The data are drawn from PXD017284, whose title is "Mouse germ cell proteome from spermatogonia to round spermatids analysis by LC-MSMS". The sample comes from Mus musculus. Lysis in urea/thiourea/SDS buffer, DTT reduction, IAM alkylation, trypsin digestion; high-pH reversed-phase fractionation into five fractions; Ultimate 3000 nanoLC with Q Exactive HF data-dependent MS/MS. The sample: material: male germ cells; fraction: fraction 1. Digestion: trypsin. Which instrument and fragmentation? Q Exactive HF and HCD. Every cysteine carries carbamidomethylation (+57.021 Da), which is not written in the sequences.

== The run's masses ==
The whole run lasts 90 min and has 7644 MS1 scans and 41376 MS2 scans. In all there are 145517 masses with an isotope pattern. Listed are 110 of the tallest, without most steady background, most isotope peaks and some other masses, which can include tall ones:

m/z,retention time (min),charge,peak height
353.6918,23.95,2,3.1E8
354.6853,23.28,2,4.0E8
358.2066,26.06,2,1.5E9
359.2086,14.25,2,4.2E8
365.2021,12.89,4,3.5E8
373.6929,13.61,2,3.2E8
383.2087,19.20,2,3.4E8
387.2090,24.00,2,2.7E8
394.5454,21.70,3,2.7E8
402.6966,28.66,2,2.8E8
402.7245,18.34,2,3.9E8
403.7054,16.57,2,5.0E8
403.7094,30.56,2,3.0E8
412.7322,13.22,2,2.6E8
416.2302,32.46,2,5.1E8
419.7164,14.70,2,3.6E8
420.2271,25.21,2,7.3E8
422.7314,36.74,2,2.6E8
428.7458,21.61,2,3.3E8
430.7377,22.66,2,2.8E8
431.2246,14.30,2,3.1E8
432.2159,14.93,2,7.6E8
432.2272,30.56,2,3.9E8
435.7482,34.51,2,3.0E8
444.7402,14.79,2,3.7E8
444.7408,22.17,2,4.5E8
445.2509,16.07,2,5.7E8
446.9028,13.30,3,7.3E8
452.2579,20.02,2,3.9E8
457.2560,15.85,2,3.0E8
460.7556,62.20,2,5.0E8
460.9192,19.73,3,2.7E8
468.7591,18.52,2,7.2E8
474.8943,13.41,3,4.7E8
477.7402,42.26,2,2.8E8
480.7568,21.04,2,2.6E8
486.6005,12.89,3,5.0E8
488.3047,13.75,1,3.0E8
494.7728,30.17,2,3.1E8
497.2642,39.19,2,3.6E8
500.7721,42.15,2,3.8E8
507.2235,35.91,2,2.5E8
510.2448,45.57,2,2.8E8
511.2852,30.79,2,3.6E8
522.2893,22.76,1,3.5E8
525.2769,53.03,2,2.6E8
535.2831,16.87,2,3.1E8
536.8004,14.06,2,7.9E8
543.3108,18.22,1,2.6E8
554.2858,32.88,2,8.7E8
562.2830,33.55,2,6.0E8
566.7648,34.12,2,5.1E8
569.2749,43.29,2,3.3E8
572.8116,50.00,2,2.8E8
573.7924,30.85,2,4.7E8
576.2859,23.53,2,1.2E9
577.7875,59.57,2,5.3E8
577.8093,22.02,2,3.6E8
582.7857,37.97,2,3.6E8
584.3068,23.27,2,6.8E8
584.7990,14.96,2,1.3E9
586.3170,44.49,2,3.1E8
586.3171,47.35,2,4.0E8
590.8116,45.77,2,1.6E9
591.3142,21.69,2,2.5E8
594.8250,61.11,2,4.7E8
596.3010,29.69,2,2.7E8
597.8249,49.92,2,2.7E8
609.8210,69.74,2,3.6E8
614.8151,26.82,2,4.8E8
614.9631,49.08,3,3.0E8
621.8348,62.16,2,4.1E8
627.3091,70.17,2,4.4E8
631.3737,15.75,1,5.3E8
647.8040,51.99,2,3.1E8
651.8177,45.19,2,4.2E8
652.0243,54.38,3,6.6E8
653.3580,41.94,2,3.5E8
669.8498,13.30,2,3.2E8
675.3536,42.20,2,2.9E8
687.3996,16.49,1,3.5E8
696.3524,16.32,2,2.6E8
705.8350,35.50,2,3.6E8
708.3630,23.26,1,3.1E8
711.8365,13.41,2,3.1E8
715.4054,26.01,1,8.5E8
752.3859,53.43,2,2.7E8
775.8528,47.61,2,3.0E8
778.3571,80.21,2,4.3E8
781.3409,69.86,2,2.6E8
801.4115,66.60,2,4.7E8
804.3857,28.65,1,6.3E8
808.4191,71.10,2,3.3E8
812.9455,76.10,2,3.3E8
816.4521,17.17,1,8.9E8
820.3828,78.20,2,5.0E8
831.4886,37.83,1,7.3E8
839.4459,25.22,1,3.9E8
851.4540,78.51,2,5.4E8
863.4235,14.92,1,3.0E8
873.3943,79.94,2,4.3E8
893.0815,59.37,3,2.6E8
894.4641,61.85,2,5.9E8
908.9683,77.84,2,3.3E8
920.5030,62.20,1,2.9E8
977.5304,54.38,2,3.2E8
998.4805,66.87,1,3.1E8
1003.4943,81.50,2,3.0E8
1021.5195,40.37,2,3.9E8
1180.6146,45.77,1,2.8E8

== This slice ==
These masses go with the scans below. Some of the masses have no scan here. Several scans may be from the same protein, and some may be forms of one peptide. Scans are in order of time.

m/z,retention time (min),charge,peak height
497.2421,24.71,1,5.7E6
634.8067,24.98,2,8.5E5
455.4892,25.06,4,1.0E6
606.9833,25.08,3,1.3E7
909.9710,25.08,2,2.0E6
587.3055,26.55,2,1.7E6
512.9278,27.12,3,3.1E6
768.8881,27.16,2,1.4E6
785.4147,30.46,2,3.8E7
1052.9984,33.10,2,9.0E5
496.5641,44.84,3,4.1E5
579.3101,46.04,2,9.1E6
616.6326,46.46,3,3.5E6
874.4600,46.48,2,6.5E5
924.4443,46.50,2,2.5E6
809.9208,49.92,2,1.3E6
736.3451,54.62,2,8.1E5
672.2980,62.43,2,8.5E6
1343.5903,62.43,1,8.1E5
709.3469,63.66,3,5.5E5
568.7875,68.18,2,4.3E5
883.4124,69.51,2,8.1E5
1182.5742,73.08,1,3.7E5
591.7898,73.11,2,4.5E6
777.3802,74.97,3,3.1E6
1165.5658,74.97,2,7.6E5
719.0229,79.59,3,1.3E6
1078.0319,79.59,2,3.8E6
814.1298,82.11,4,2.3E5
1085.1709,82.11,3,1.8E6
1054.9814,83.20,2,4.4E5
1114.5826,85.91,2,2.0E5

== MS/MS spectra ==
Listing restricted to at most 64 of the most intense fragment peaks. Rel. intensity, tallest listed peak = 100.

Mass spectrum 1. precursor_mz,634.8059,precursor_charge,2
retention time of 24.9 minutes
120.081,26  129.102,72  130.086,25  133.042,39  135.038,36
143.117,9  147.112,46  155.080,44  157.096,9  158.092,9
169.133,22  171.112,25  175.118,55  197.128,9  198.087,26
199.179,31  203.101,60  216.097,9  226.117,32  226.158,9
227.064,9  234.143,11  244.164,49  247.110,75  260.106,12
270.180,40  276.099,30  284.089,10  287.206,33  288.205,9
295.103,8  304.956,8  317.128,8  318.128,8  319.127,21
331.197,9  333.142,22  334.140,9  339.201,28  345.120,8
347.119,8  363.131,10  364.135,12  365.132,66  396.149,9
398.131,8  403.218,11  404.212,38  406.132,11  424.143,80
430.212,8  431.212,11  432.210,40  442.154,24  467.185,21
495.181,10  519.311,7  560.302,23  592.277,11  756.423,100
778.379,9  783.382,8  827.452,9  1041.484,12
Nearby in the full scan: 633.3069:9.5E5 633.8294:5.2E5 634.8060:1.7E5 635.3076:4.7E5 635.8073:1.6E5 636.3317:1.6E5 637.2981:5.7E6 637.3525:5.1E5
Match: [Gln->pyro-Glu]-QDGGTAPVAASSPK [99%]
Source protein: RNA-binding protein 15 (Rbm15, Q0VBL3)
Ion assignments: 129.102 [y1-H2O]; 130.086 [y1-NH3]; 147.112 [y1]; 198.087 [internal GGT-H2O]; 216.097 [internal GGT]; 227.064 [b2]; 244.164 [y2]; 284.089 [b3]; 331.197 [y3]; 339.201 [internal APVA]; 424.143 [b5-H2O]; 442.154 [b5]; 495.181 [b6-H2O]; 560.302 [y6]; 756.423 [y8]; 827.452 [y9]

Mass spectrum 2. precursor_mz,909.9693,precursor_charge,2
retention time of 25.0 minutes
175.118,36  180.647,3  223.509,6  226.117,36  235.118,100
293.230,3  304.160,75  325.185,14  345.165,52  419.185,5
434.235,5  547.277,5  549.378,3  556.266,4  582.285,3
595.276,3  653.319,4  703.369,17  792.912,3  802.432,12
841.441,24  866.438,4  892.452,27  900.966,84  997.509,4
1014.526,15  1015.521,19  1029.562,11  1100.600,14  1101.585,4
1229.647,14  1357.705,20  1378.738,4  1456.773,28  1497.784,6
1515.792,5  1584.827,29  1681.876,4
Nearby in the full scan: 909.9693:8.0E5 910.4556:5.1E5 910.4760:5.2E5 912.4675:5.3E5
Match: HPQVQEAQVVGVKDER [99%]
Source protein: Medium-chain acyl-CoA ligase ACSF2, mitochondrial (Acsf2, Q8VCW8)
Ion assignments: 175.118 [y1]; 226.117 [internal PQ]; 235.118 [b2]; 304.160 [y2]; 325.185 [internal PQV]; 345.165 [b3-H2O]; 419.185 [y3]; 547.277 [y4]; 582.285 [internal PQVQE]; 653.319 [internal PQVQEA]; 703.369 [y6]; 792.912 [y14++]; 802.432 [y7]; 841.441 [y15++]; 900.966 [precursor-H2O++]; 1029.562 [y9]; 1100.600 [y10]; 1229.647 [y11]; 1357.705 [y12]; 1456.773 [y13]; 1497.784 [b14-H2O]; 1515.792 [b14]; 1584.827 [y14]; 1681.876 [y15]

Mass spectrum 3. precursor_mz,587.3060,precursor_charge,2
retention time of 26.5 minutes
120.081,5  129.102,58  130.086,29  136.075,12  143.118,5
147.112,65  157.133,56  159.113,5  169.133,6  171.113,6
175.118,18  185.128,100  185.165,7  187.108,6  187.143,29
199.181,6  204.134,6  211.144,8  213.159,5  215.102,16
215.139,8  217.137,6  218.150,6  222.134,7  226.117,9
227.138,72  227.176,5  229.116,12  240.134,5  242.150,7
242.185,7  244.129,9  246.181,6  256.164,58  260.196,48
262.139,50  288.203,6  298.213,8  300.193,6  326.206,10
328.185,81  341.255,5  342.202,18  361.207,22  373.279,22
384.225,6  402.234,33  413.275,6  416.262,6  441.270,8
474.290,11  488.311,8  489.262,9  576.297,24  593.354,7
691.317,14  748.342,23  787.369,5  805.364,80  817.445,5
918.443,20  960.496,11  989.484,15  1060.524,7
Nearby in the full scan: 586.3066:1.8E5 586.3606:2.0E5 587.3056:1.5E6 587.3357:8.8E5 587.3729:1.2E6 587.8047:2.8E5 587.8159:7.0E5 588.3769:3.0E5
Match: LAQELDDGKGK [40%]
Source protein: Phosphoacetylglucosamine mutase (Pgm3, Q9CYR6), if the peptide is right
Ion assignments: 129.102 [y1-H2O]; 130.086 [y1-NH3]; 147.112 [y1]; 157.133 [a2]; 185.128 [b2]; 187.108 [y2-NH3]; 204.134 [y2]; 244.129 [y5-NH3++]; 989.484 [y9]; 1060.524 [y10]

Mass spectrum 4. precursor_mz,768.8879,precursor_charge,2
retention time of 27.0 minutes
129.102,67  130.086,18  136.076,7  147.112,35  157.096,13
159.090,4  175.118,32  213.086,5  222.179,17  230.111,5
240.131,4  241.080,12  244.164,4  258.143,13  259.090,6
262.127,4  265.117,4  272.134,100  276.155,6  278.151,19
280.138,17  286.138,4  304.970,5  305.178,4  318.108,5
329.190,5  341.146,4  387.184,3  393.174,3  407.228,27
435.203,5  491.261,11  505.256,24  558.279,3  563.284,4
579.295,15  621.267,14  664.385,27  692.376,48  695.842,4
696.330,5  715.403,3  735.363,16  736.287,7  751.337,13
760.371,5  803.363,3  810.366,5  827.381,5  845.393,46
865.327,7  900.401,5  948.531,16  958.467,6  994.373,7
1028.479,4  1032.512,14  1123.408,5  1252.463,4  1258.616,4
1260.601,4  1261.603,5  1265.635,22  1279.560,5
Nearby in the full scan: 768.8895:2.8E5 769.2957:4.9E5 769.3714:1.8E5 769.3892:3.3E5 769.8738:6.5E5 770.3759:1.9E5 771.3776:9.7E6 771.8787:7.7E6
Match: RN[Deamidated]GLHLPQDTQEK [99%]
Source protein: Thimet oligopeptidase (Thop1, Q8C1A5)
Ion assignments: 129.102 [y1-H2O]; 130.086 [y1-NH3]; 147.112 [y1]; 230.111 [internal TQ]; 258.143 [y2-H2O]; 272.134 [b2]; 276.155 [y2]; 286.138 [internal N[Deamidated]GL]; 387.184 [y3-NH3]; 505.256 [y4]; 558.279 [b10-H2O++]; 579.295 [b5]; 664.385 [a6]; 692.376 [b6]; 695.842 [b12++]; 760.371 [precursor-NH3++]; 827.381 [y7-H2O]; 845.393 [y7]; 958.467 [y8]; 1032.512 [b9]; 1261.603 [b11]; 1265.635 [y11]

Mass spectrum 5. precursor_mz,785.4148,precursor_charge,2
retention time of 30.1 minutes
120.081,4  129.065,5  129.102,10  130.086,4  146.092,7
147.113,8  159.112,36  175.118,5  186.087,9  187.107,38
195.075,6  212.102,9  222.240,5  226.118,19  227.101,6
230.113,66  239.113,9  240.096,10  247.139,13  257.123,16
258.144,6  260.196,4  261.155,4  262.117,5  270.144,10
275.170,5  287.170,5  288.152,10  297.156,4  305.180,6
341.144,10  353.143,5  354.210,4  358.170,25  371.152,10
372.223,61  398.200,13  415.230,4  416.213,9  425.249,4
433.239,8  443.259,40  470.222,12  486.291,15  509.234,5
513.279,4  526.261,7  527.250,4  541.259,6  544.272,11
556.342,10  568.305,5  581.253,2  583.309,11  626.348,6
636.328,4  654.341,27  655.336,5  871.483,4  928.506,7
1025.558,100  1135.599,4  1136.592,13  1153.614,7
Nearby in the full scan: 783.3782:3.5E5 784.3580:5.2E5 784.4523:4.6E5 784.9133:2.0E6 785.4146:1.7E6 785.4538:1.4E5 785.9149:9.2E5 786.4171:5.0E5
Match: unassigned

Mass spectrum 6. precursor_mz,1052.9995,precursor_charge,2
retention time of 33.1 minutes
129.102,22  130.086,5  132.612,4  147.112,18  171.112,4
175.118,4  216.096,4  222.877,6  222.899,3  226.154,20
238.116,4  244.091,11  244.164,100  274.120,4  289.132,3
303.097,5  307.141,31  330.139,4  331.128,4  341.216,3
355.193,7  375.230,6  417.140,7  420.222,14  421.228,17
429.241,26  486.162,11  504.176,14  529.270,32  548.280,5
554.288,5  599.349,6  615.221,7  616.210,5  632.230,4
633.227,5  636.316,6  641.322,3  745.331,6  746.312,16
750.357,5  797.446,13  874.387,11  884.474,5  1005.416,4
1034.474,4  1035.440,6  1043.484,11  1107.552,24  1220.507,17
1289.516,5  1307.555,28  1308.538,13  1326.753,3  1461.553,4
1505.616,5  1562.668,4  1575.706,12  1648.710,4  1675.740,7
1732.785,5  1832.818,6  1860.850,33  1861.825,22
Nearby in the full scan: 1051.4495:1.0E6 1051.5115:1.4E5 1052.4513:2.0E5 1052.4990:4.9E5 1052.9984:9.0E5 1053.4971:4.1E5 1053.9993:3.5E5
Match: RLSGDSEEMSQSPTGLGQPK as its M+1 isotope [99%]
Source protein: Bromodomain adjacent to zinc finger domain protein 2A (Baz2a, Q91YE5)
Ion assignments: 129.102 [y1-H2O]; 130.086 [y1-NH3]; 147.112 [y1]; 171.112 [internal GL]; 216.096 [internal SQ]; 226.154 [y2-H2O]; 244.164 [y2]; 355.193 [y3-NH3]; 429.241 [y4]; 529.270 [b5]; 554.288 [internal PTGLGQ]; 599.349 [y6]; 745.331 [b7]; 797.446 [y8]; 874.387 [b8]; 884.474 [y9]; 1005.416 [b9]; 1043.484 [precursor-H2O++]; 1220.507 [b11]; 1289.516 [b12-H2O]; 1307.555 [b12]; 1505.616 [b14]; 1562.668 [b15]; 1575.706 [y15]; 1675.740 [b16]; 1732.785 [b17]; 1860.850 [b18]

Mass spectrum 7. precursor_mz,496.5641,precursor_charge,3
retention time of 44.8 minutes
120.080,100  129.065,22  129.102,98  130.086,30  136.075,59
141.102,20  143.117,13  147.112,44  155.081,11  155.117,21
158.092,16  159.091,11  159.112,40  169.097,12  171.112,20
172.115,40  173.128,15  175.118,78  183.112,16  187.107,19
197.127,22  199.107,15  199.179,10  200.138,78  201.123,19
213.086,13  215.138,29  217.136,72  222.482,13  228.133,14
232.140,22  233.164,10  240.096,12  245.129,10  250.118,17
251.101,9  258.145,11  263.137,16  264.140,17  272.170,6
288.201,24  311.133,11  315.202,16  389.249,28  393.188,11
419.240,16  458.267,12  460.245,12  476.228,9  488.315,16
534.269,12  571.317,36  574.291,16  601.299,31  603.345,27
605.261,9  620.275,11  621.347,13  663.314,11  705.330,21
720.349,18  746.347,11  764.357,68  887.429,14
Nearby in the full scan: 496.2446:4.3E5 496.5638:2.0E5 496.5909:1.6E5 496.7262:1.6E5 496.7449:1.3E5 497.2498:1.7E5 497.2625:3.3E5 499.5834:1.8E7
Match: KLSEFDVEM[Oxidation]SMR [85%]
Source protein: Thimet oligopeptidase (Thop1, Q8C1A5)
Ion assignments: 120.080 [imm(F)]; 158.092 [y1-NH3]; 175.118 [y1]; 393.188 [y3]; 458.267 [b4]; 476.228 [y4-CH4SO]; 720.349 [b6]

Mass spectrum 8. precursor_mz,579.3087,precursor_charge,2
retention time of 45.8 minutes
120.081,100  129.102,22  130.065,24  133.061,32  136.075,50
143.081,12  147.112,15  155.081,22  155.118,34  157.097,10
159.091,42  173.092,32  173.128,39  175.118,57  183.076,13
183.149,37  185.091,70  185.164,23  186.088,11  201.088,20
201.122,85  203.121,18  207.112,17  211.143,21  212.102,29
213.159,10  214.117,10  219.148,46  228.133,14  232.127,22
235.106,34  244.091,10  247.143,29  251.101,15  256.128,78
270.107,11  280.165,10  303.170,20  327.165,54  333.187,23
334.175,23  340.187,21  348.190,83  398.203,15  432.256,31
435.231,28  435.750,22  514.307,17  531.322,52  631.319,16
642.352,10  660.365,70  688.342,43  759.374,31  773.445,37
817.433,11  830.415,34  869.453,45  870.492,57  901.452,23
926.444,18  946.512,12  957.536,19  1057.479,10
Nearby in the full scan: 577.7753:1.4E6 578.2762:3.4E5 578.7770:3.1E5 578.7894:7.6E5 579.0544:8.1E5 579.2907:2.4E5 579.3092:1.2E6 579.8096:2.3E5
Match: EASPLEVVGTR [99%]
Source protein: Microtubule-associated serine/threonine-protein kinase 2 (Mast2, Q60592)
Ion assignments: 173.092 [a2]; 175.118 [y1]; 183.076 [b2-H2O]; 201.088 [b2]; 256.128 [internal ASP]; 270.107 [b3-H2O]; 333.187 [y3]; 340.187 [internal PLE]; 432.256 [y4]; 435.750 [y8++]; 514.307 [y5-NH3]; 531.322 [y5]; 642.352 [y6-H2O]; 660.365 [y6]; 773.445 [y7]; 870.492 [y8]; 957.536 [y9]

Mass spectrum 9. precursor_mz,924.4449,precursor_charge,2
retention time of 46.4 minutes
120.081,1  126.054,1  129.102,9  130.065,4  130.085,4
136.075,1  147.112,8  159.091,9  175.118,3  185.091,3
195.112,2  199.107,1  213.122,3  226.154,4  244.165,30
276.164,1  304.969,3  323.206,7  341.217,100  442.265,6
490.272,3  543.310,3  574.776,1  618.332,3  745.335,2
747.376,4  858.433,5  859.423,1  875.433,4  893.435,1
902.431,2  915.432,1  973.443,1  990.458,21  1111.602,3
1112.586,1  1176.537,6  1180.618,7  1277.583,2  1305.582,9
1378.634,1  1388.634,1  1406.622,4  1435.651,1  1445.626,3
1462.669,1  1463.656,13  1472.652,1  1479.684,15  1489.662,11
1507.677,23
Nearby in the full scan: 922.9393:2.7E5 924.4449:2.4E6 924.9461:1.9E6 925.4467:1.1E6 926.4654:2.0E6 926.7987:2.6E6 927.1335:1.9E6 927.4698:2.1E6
Match: RFSVQEQDWETTPPK [99%]
Source protein: Ribosomal RNA small subunit methyltransferase NEP1 (Emg1, O35130)
Ion assignments: 120.081 [imm(F)]; 129.102 [y1-H2O]; 130.085 [y1-NH3]; 147.112 [y1]; 159.091 [imm(W)]; 195.112 [internal PP]; 199.107 [internal TP]; 226.154 [y2-H2O]; 244.165 [y2]; 323.206 [y3-H2O]; 341.217 [y3]; 442.265 [y4]; 490.272 [b4]; 543.310 [y5]; 618.332 [b5]; 745.335 [b12-H2O++]; 747.376 [b6]; 858.433 [y7]; 875.433 [b7]; 915.432 [precursor-H2O++]; 990.458 [b8]; 1176.537 [b9]; 1277.583 [a10]; 1305.582 [b10]; 1378.634 [a11]; 1406.622 [b11]; 1479.684 [a12]; 1489.662 [b12-H2O]; 1507.677 [b12]

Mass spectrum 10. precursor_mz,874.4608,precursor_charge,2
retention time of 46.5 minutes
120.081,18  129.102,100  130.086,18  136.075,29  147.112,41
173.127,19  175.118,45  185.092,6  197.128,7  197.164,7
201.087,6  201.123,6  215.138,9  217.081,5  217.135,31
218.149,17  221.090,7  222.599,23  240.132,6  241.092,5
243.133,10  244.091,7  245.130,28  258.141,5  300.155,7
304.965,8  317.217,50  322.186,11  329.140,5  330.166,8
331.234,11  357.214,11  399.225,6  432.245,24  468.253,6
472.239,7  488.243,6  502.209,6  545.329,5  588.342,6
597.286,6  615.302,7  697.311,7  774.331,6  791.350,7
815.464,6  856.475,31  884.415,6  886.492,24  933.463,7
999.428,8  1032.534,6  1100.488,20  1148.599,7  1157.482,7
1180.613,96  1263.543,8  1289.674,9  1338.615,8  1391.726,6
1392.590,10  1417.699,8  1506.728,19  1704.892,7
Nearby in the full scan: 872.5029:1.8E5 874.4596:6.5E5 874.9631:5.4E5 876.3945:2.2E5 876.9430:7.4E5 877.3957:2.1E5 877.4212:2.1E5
Match: KIN[Deamidated]DQYVAVQGAELAK [99%]
Source protein: Transmembrane protein 168 (Tmem168, Q91VX9)
Ion assignments: 129.102 [y1-H2O]; 130.086 [y1-NH3]; 136.075 [imm(Y)]; 147.112 [y1]; 201.123 [y2-NH3]; 218.149 [y2]; 331.234 [y3]; 357.214 [b3]; 399.225 [y8-H2O++]; 472.239 [b4]; 588.342 [y6]; 815.464 [y8]; 886.492 [y9]; 933.463 [b8]; 1032.534 [b9]; 1391.726 [y13]; 1417.699 [b13]; 1506.728 [y14]

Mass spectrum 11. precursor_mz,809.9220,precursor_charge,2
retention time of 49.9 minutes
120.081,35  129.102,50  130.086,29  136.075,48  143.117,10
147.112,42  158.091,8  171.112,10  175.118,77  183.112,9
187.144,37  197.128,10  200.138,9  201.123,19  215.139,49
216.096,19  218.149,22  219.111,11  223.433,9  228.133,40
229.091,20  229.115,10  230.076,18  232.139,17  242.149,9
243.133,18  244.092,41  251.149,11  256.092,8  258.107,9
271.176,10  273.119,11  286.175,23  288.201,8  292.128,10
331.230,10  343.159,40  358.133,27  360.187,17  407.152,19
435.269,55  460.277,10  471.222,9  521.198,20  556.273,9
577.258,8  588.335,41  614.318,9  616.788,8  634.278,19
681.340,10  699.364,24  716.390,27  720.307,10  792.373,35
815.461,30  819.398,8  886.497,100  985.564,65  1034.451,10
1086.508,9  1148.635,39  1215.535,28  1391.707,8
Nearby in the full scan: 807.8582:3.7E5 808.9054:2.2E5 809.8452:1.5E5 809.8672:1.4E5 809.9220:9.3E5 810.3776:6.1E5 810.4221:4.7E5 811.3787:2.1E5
Relative to scan 10, this peptide measures about 129.08 Da lighter. The peaks in common include that scan's y1, y2, y3, y6, y8, y9 and y13. Moved by the same mass: that scan's b3 to 228.133 (b2 here), b4 to 343.159 (b3 here).
Match: INDQYVAVQGAELAK [99%]
Source protein: Transmembrane protein 168 (Tmem168, Q91VX9)
Ion assignments: 129.102 [y1-H2O]; 130.086 [y1-NH3]; 136.075 [imm(Y)]; 143.117 [internal VA-CO]; 147.112 [y1]; 171.112 [internal VA]; 200.138 [a2]; 201.123 [y2-NH3]; 215.139 [internal EL-CO]; 216.096 [internal DQ-CO]; 218.149 [y2]; 228.133 [b2]; 230.076 [internal ND]; 243.133 [internal EL]; 244.092 [internal DQ]; 258.107 [internal GAE]; 292.128 [internal QY]; 331.230 [y3]; 343.159 [b3]; 358.133 [internal NDQ]; 407.152 [internal DQY]; 460.277 [y4]; 471.222 [b4]; 521.198 [internal NDQY]; 588.335 [y6]; 634.278 [b5]; 699.364 [y7-NH3]; 716.390 [y7]; 815.461 [y8]; 886.497 [y9]; 985.564 [y10]; 1148.635 [y11]; 1391.707 [y13]

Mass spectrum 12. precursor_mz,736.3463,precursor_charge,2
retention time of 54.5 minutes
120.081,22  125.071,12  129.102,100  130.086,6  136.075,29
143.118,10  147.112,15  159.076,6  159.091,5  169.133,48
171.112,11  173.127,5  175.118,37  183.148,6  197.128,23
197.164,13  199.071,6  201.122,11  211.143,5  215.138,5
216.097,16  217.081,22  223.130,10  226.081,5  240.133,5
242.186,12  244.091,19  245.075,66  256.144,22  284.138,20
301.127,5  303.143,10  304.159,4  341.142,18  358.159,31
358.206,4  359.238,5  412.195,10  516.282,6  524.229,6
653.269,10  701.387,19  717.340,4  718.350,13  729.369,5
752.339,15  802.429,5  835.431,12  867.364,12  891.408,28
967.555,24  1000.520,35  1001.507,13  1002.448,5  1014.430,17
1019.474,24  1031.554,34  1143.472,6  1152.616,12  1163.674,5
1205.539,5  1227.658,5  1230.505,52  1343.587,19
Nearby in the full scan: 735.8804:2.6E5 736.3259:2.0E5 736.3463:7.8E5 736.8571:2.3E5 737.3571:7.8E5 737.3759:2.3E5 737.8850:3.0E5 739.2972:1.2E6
Match: KLSEFDVEMSMR [99%]
Source protein: Thimet oligopeptidase (Thop1, Q8C1A5)
Ion assignments: 120.081 [imm(F)]; 175.118 [y1]; 242.186 [b2]; 524.229 [y4]; 653.269 [y5]; 752.339 [y6]; 867.364 [y7]; 1014.430 [y8]; 1143.472 [y9]; 1230.505 [y10]; 1343.587 [y11]
Probably co-isolated: GLPWQSSDQDIAR [z=2] - 171.112 [b2]; 359.238 [y3]; 891.408 [y8]; 1019.474 [y9]; 1205.539 [y10]

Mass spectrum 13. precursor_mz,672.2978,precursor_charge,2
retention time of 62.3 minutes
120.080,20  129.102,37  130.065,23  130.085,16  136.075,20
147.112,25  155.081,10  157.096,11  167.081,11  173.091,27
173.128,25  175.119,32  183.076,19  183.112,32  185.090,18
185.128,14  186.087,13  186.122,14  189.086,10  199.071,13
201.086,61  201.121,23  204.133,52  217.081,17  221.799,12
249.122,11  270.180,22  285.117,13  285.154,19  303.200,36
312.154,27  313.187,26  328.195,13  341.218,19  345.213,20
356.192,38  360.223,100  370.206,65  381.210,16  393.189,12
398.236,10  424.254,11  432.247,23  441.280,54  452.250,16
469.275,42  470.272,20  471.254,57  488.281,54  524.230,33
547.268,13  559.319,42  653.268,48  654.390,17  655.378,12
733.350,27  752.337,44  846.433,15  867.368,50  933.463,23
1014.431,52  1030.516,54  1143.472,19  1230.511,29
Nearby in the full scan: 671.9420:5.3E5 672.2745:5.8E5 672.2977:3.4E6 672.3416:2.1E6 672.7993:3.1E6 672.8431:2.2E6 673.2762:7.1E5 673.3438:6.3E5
Against scan 12, the neutral mass is about 128.10 Da lighter. The peaks in common include that scan's y1, y4, y5, y6, y7, y8, y9 and y10.
Match: LSEFDVEMSMR [99%]
Source protein: Thimet oligopeptidase (Thop1, Q8C1A5)
Ion assignments: 120.080 [imm(F)]; 173.128 [a2]; 175.119 [y1]; 183.112 [b2-H2O]; 201.121 [b2]; 312.154 [b3-H2O]; 393.189 [y3]; 524.230 [y4]; 653.268 [y5]; 752.337 [y6]; 867.368 [y7]; 1014.431 [y8]; 1143.472 [y9]; 1230.511 [y10]

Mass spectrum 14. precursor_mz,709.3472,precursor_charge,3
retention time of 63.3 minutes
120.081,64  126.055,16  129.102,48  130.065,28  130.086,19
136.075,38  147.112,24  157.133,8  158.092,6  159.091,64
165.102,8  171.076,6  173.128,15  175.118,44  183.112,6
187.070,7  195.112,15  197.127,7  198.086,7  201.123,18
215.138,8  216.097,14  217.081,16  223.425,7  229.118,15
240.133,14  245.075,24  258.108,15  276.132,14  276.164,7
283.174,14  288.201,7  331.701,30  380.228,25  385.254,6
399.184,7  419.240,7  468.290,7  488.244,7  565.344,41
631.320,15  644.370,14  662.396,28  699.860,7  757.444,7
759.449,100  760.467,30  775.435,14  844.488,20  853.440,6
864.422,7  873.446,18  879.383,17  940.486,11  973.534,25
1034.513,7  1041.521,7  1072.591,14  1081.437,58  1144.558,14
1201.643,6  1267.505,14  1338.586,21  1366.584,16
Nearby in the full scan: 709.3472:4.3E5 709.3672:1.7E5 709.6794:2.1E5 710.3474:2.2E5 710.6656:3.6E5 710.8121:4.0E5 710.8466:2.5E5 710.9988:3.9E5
Match: DRDLYTDSDWVPPPPPVR as its M+1 isotope [90%]
Source protein: RNA-binding protein 15 (Rbm15, Q0VBL3)
Ion assignments: 136.075 [imm(Y)]; 158.092 [y1-NH3]; 159.091 [imm(W)]; 175.118 [y1]; 195.112 [internal PP]; 197.127 [internal VP]; 201.123 [internal DL-CO]; 217.081 [internal TD]; 229.118 [internal DL]; 283.174 [y5++]; 331.701 [y6++]; 380.228 [y7++]; 468.290 [y4]; 565.344 [y5]; 662.396 [y6]; 759.449 [y7]; 879.383 [b7]; 1081.437 [b9]; 1338.586 [a11]; 1366.584 [b11]

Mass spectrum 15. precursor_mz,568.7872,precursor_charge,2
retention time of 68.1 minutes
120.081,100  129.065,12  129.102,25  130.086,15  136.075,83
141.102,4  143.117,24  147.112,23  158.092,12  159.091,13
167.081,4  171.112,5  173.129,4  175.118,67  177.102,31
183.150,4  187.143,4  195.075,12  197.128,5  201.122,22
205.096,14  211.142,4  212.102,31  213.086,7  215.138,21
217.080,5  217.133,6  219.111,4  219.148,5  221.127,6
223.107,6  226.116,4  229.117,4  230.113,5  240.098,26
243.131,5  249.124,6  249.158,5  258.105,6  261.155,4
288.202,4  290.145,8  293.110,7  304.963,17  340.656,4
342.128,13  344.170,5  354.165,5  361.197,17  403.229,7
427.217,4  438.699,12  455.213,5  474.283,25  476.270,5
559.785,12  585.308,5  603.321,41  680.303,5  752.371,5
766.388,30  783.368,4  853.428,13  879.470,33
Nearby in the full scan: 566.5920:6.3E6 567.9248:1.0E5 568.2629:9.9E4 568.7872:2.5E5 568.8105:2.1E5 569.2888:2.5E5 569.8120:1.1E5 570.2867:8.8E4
Match: QELYELWR [99%]
Source protein: Superkiller complex protein 3 (Skic3, F8VPK0)
Ion assignments: 136.075 [imm(Y)]; 158.092 [y1-NH3]; 159.091 [imm(W)]; 175.118 [y1]; 215.138 [internal EL-CO]; 230.113 [a2]; 240.098 [b2-H2O]; 243.131 [internal EL]; 258.105 [b2]; 293.110 [internal YE]; 344.170 [y2-NH3]; 354.165 [b3-NH3]; 361.197 [y2]; 474.283 [y3]; 559.785 [precursor-H2O++]; 585.308 [y4-H2O]; 603.321 [y4]; 766.388 [y5]; 879.470 [y6]

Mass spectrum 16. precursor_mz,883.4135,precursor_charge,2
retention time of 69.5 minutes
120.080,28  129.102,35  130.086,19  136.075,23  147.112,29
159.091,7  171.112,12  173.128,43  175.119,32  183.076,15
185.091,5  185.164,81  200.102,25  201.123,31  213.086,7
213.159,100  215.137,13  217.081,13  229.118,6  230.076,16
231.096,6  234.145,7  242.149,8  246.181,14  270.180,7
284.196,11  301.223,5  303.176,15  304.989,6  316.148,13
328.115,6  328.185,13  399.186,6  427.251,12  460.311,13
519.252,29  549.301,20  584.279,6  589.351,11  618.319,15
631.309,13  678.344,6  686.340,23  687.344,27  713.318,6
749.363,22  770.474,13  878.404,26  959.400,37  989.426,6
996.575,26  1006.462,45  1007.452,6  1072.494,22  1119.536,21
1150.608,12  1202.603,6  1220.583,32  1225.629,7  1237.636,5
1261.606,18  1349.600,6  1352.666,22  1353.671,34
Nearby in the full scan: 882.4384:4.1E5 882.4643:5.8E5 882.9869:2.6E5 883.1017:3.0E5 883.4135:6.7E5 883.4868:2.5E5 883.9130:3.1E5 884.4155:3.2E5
Match: SLDTETLQEMVSEQR [99%]
Source protein: E3 ubiquitin-protein ligase LRSAM1 (Lrsam1, Q80ZI6)
Ion assignments: 173.128 [a2]; 175.119 [y1]; 201.123 [b2]; 303.176 [y2]; 316.148 [b3]; 399.186 [b4-H2O]; 519.252 [y4]; 618.319 [y5]; 749.363 [y6]; 878.404 [y7]; 989.426 [y8-NH3]; 1006.462 [y8]; 1119.536 [y9]; 1202.603 [y10-H2O]; 1220.583 [y10]

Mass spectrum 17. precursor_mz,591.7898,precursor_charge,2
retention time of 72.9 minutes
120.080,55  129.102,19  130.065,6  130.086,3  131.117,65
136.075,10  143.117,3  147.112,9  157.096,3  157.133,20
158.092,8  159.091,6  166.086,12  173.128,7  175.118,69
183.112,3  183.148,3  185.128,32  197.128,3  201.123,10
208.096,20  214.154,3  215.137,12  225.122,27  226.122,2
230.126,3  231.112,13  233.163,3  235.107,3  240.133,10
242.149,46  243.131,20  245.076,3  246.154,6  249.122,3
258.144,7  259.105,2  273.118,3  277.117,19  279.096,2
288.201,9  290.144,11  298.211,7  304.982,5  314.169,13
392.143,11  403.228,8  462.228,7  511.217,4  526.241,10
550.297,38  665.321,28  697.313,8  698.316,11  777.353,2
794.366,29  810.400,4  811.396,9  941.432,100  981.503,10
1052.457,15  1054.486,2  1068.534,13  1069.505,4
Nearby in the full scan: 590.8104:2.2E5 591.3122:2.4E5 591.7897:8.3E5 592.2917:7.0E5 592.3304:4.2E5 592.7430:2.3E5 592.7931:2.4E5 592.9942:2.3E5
Match: LQFEDFIDR [99%]
Source protein: TIMELESS-interacting protein (Tipin, Q91WA1)
Ion assignments: 120.080 [imm(F)]; 158.092 [y1-NH3]; 175.118 [y1]; 214.154 [a2]; 225.122 [b2-NH3]; 242.149 [b2]; 245.076 [internal ED]; 249.122 [internal FE-CO]; 259.105 [internal FE-H2O]; 273.118 [y2-NH3]; 277.117 [internal FE]; 290.144 [y2]; 392.143 [internal FED]; 403.228 [y3]; 526.241 [y8-H2O++]; 550.297 [y4]; 665.321 [y5]; 794.366 [y6]; 941.432 [y7]; 1052.457 [y8-NH3]

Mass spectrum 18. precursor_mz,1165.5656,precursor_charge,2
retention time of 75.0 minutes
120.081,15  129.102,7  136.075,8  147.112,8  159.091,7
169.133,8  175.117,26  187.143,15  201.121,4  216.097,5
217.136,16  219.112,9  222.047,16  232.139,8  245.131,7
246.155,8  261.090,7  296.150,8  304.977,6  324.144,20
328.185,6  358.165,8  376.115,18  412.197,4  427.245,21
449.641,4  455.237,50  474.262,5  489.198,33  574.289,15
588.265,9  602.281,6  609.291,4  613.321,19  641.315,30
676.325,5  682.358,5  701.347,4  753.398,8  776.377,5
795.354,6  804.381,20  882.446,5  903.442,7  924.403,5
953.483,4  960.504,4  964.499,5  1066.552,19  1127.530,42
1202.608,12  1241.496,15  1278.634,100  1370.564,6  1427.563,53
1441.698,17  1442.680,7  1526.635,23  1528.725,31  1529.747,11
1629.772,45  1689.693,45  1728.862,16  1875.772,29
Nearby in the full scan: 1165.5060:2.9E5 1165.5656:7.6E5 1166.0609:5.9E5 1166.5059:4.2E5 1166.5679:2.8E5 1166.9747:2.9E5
Match: IMEDLVTSYPDLAEAHALEGR [99%]
Source protein: Superkiller complex protein 3 (Skic3, F8VPK0)
Ion assignments: 136.075 [imm(Y)]; 175.117 [y1]; 217.136 [a2]; 232.139 [y2]; 245.131 [b2]; 328.185 [internal DLV]; 376.115 [internal MED]; 474.262 [y4]; 489.198 [b4]; 574.289 [a5]; 602.281 [b5]; 682.358 [y6]; 701.347 [b6]; 753.398 [y7]; 882.446 [y8]; 953.483 [y9]; 1066.552 [y10]; 1278.634 [y12]; 1441.698 [y13]; 1528.725 [y14]; 1629.772 [y15]; 1728.862 [y16]

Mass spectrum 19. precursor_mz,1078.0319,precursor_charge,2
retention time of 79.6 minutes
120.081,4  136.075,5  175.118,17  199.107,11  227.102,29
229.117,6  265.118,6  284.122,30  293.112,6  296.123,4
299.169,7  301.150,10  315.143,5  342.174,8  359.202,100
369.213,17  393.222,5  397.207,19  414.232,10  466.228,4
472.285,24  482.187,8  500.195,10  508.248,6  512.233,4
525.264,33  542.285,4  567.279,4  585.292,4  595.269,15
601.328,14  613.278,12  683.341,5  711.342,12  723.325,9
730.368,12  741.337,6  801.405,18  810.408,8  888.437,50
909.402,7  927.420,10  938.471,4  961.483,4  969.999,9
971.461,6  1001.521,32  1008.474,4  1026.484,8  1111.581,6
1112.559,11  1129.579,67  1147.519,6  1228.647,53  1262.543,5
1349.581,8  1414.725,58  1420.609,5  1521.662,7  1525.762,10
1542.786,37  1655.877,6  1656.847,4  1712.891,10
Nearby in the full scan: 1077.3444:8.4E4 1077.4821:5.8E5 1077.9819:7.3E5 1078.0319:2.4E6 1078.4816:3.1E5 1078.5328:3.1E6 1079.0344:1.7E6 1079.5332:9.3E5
Match: DTPEGLQWVQLSAEEIPSR [99%]
Source protein: Bromodomain adjacent to zinc finger domain protein 2A (Baz2a, Q91YE5)
Ion assignments: 175.118 [y1]; 199.107 [internal TP]; 227.102 [internal PE]; 284.122 [internal PEG]; 296.123 [b3-H2O]; 299.169 [internal GLQ]; 315.143 [internal QW]; 342.174 [y3-NH3]; 359.202 [y3]; 397.207 [internal PEGL]; 472.285 [y4]; 482.187 [b5-H2O]; 500.195 [b5]; 525.264 [internal PEGLQ]; 595.269 [b6-H2O]; 601.328 [y5]; 613.278 [b6]; 711.342 [internal PEGLQW]; 723.325 [b7-H2O]; 730.368 [y6]; 741.337 [b7]; 801.405 [y7]; 888.437 [y8]; 909.402 [b8-H2O]; 927.420 [b8]; 961.483 [y17-NH3++]; 969.999 [y17++]; 1001.521 [y9]; 1008.474 [b9-H2O]; 1026.484 [b9]; 1112.559 [y10-NH3]; 1129.579 [y10]; 1228.647 [y11]; 1414.725 [y12]; 1525.762 [y13-NH3]; 1542.786 [y13]; 1655.877 [y14]; 1712.891 [y15]

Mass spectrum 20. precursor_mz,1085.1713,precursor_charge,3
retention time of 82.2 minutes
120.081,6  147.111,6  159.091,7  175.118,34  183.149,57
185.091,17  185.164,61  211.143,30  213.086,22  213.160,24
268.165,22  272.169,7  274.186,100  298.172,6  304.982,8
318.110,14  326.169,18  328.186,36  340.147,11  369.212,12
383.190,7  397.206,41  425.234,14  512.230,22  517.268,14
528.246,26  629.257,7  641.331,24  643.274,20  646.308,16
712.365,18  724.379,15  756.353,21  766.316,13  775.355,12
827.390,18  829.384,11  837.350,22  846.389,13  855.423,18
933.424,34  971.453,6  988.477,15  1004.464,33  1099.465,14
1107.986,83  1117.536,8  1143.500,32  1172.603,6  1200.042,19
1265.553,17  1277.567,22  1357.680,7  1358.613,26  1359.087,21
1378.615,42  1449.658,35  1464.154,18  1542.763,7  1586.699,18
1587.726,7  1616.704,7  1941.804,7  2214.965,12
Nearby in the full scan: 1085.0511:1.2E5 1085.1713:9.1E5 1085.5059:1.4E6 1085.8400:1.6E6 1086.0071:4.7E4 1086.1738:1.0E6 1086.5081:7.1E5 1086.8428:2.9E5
Match: LVDPLGEMLAPSWEEHATCLASAEEQDVR [99%]
Source protein: Phosphoacetylglucosamine mutase (Pgm3, Q9CYR6)
Ion assignments: 159.091 [imm(W)]; 175.118 [y1]; 183.149 [internal PL-CO]; 185.091 [internal PS]; 185.164 [a2]; 211.143 [internal PL]; 213.086 [internal DP]; 213.160 [b2]; 268.165 [internal PLG]; 274.186 [y2]; 318.110 [internal GEM]; 326.169 [internal DPL]; 328.186 [b3]; 369.212 [internal LAPS]; 383.190 [internal DPLG]; 397.206 [internal PLGE]; 425.234 [b4]; 517.268 [y4]; 528.246 [internal PLGEM]; 629.257 [internal PSWEE]; 641.331 [internal PLGEML]; 646.308 [y5]; 724.379 [b7]; 766.316 [internal PSWEEH]; 775.355 [y6]; 846.389 [y7]; 855.423 [b8]; 933.424 [y8]; 1004.464 [y9]; 1099.465 [y19-NH3++]; 1107.986 [y19++]; 1117.536 [y10]; 1143.500 [y20++]; 1200.042 [y21++]; 1265.553 [y22++]; 1277.567 [y11]; 1358.613 [y24++]; 1378.615 [y12]; 1449.658 [y13]; 1586.699 [y14]; 2214.965 [y19]

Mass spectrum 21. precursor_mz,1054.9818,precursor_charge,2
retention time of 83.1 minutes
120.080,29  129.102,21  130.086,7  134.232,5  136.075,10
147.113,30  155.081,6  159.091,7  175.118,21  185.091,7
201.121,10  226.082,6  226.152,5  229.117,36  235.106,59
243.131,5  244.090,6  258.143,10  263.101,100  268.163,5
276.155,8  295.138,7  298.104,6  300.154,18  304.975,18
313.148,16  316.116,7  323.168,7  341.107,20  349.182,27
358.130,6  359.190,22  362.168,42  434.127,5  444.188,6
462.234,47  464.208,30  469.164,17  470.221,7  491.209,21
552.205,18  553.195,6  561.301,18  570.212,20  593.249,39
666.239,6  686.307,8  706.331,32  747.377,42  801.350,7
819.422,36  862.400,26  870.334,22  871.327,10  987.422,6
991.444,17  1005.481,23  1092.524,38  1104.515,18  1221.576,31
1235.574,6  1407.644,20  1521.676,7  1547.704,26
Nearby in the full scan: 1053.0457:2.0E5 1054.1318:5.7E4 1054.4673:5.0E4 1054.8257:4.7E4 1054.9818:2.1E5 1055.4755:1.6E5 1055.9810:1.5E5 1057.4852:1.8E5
Match: DFVEAPSQMLEN[Deamidated]WVWEK [99%]
Source protein: Thimet oligopeptidase (Thop1, Q8C1A5)
Ion assignments: 120.080 [imm(F)]; 129.102 [y1-H2O]; 130.086 [y1-NH3]; 147.113 [y1]; 159.091 [imm(W)]; 185.091 [internal PS]; 201.121 [internal VE-CO]; 229.117 [internal VE]; 235.106 [a2]; 243.131 [internal LE]; 258.143 [y2-H2O]; 263.101 [b2]; 276.155 [y2]; 295.138 [internal PSQ-H2O]; 300.154 [internal VEA]; 313.148 [internal PSQ]; 362.168 [b3]; 444.188 [internal PSQM]; 462.234 [y3]; 491.209 [b4]; 561.301 [y4]; 747.377 [y5]; 801.350 [y13-NH3++]; 862.400 [y6]; 987.422 [b9-H2O]; 991.444 [y7]; 1104.515 [y8]; 1235.574 [y9]; 1547.704 [y12]

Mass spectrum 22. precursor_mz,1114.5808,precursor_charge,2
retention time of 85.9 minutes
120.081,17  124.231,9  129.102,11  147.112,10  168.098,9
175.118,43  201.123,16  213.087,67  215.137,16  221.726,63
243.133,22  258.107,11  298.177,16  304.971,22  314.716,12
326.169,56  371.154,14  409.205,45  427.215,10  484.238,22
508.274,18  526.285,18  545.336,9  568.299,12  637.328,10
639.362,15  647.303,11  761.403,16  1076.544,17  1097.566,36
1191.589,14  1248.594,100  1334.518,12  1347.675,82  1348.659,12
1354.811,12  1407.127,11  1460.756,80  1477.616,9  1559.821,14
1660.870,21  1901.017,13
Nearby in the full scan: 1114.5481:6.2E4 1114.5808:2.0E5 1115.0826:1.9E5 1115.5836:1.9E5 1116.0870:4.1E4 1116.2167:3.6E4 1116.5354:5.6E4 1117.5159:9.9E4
Match: LEPDITVIVGDLSDSEASVLR [99%]
Source protein: Transmembrane protein with metallophosphoesterase domain (Tmppe, D3Z286)
Ion assignments: 175.118 [y1]; 201.123 [internal TV]; 213.087 [internal PD]; 215.137 [a2]; 243.133 [b2]; 326.169 [internal PDI]; 427.215 [internal PDIT]; 526.285 [internal PDITV]; 545.336 [y5]; 568.299 [b5]; 761.403 [y7]; 1076.544 [y10]; 1191.589 [y11]; 1248.594 [y12]; 1347.675 [y13]; 1460.756 [y14]; 1559.821 [y15]; 1660.870 [y16]

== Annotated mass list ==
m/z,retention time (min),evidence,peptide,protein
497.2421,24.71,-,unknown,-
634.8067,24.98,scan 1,[Gln->pyro-Glu]-QDGGTAPVAASSPK,Rbm15
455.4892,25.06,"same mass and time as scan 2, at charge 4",HPQVQEAQVVGVKDER,Acsf2
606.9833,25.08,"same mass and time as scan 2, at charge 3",HPQVQEAQVVGVKDER,Acsf2
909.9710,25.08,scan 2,HPQVQEAQVVGVKDER,Acsf2
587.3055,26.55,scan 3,LAQELDDGKGK (only a guess),"Pgm3, if the peptide is right"
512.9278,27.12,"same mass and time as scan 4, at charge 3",RN[Deamidated]GLHLPQDTQEK,Thop1
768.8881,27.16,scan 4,RN[Deamidated]GLHLPQDTQEK,Thop1
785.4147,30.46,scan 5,unknown,-
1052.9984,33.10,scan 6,RLSGDSEEMSQSPTGLGQPK as its M+1 isotope,Baz2a
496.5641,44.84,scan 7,KLSEFDVEM[Oxidation]SMR,Thop1
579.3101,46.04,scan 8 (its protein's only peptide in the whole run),EASPLEVVGTR,Mast2 (rests on one peptide)
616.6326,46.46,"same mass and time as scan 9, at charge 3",RFSVQEQDWETTPPK,Emg1
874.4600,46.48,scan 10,KIN[Deamidated]DQYVAVQGAELAK,Tmem168
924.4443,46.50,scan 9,RFSVQEQDWETTPPK,Emg1
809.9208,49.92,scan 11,INDQYVAVQGAELAK,Tmem168
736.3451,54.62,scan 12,KLSEFDVEMSMR,Thop1
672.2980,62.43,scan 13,LSEFDVEMSMR,Thop1
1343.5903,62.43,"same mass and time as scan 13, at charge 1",LSEFDVEMSMR,Thop1
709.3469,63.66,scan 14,DRDLYTDSDWVPPPPPVR as its M+1 isotope,Rbm15
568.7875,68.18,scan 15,QELYELWR,Skic3
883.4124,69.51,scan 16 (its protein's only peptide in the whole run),SLDTETLQEMVSEQR,Lrsam1 (rests on one peptide)
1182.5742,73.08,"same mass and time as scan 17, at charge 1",LQFEDFIDR,Tipin
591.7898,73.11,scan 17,LQFEDFIDR,Tipin
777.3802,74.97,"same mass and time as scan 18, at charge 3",IMEDLVTSYPDLAEAHALEGR,Skic3
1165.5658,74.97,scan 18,IMEDLVTSYPDLAEAHALEGR,Skic3
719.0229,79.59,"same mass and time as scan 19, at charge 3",DTPEGLQWVQLSAEEIPSR,Baz2a
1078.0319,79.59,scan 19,DTPEGLQWVQLSAEEIPSR,Baz2a
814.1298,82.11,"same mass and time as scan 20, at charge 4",LVDPLGEMLAPSWEEHATCLASAEEQDVR,Pgm3
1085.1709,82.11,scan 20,LVDPLGEMLAPSWEEHATCLASAEEQDVR,Pgm3
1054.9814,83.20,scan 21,DFVEAPSQMLEN[Deamidated]WVWEK,Thop1
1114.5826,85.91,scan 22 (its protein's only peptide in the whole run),LEPDITVIVGDLSDSEASVLR,Tmppe (rests on one peptide)

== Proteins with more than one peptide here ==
- Scans 1 and 14: 2 peptides of RNA-binding protein 15 (Rbm15, Q0VBL3). These scans cover residues 576-593 and 771-784 of its 962 residues.
- Scans 4, 7, 12, 13 and 21: 4 peptides of Thimet oligopeptidase (Thop1, Q8C1A5). These scans cover residues 104-115, 151-163 and 499-515 of its 687 residues.
- Scans 6 and 19: 2 peptides of Bromodomain adjacent to zinc finger domain protein 2A (Baz2a, Q91YE5). These scans cover residues 618-636 and 1372-1391 of its 1889 residues.
- Scans 10 and 11: 2 peptides of Transmembrane protein 168 (Tmem168, Q91VX9). These scans cover residues 558-573 of its 697 residues.
- Scans 15 and 18: 2 peptides of Superkiller complex protein 3 (Skic3, F8VPK0). These scans cover residues 154-161 and 408-428 of its 1563 residues.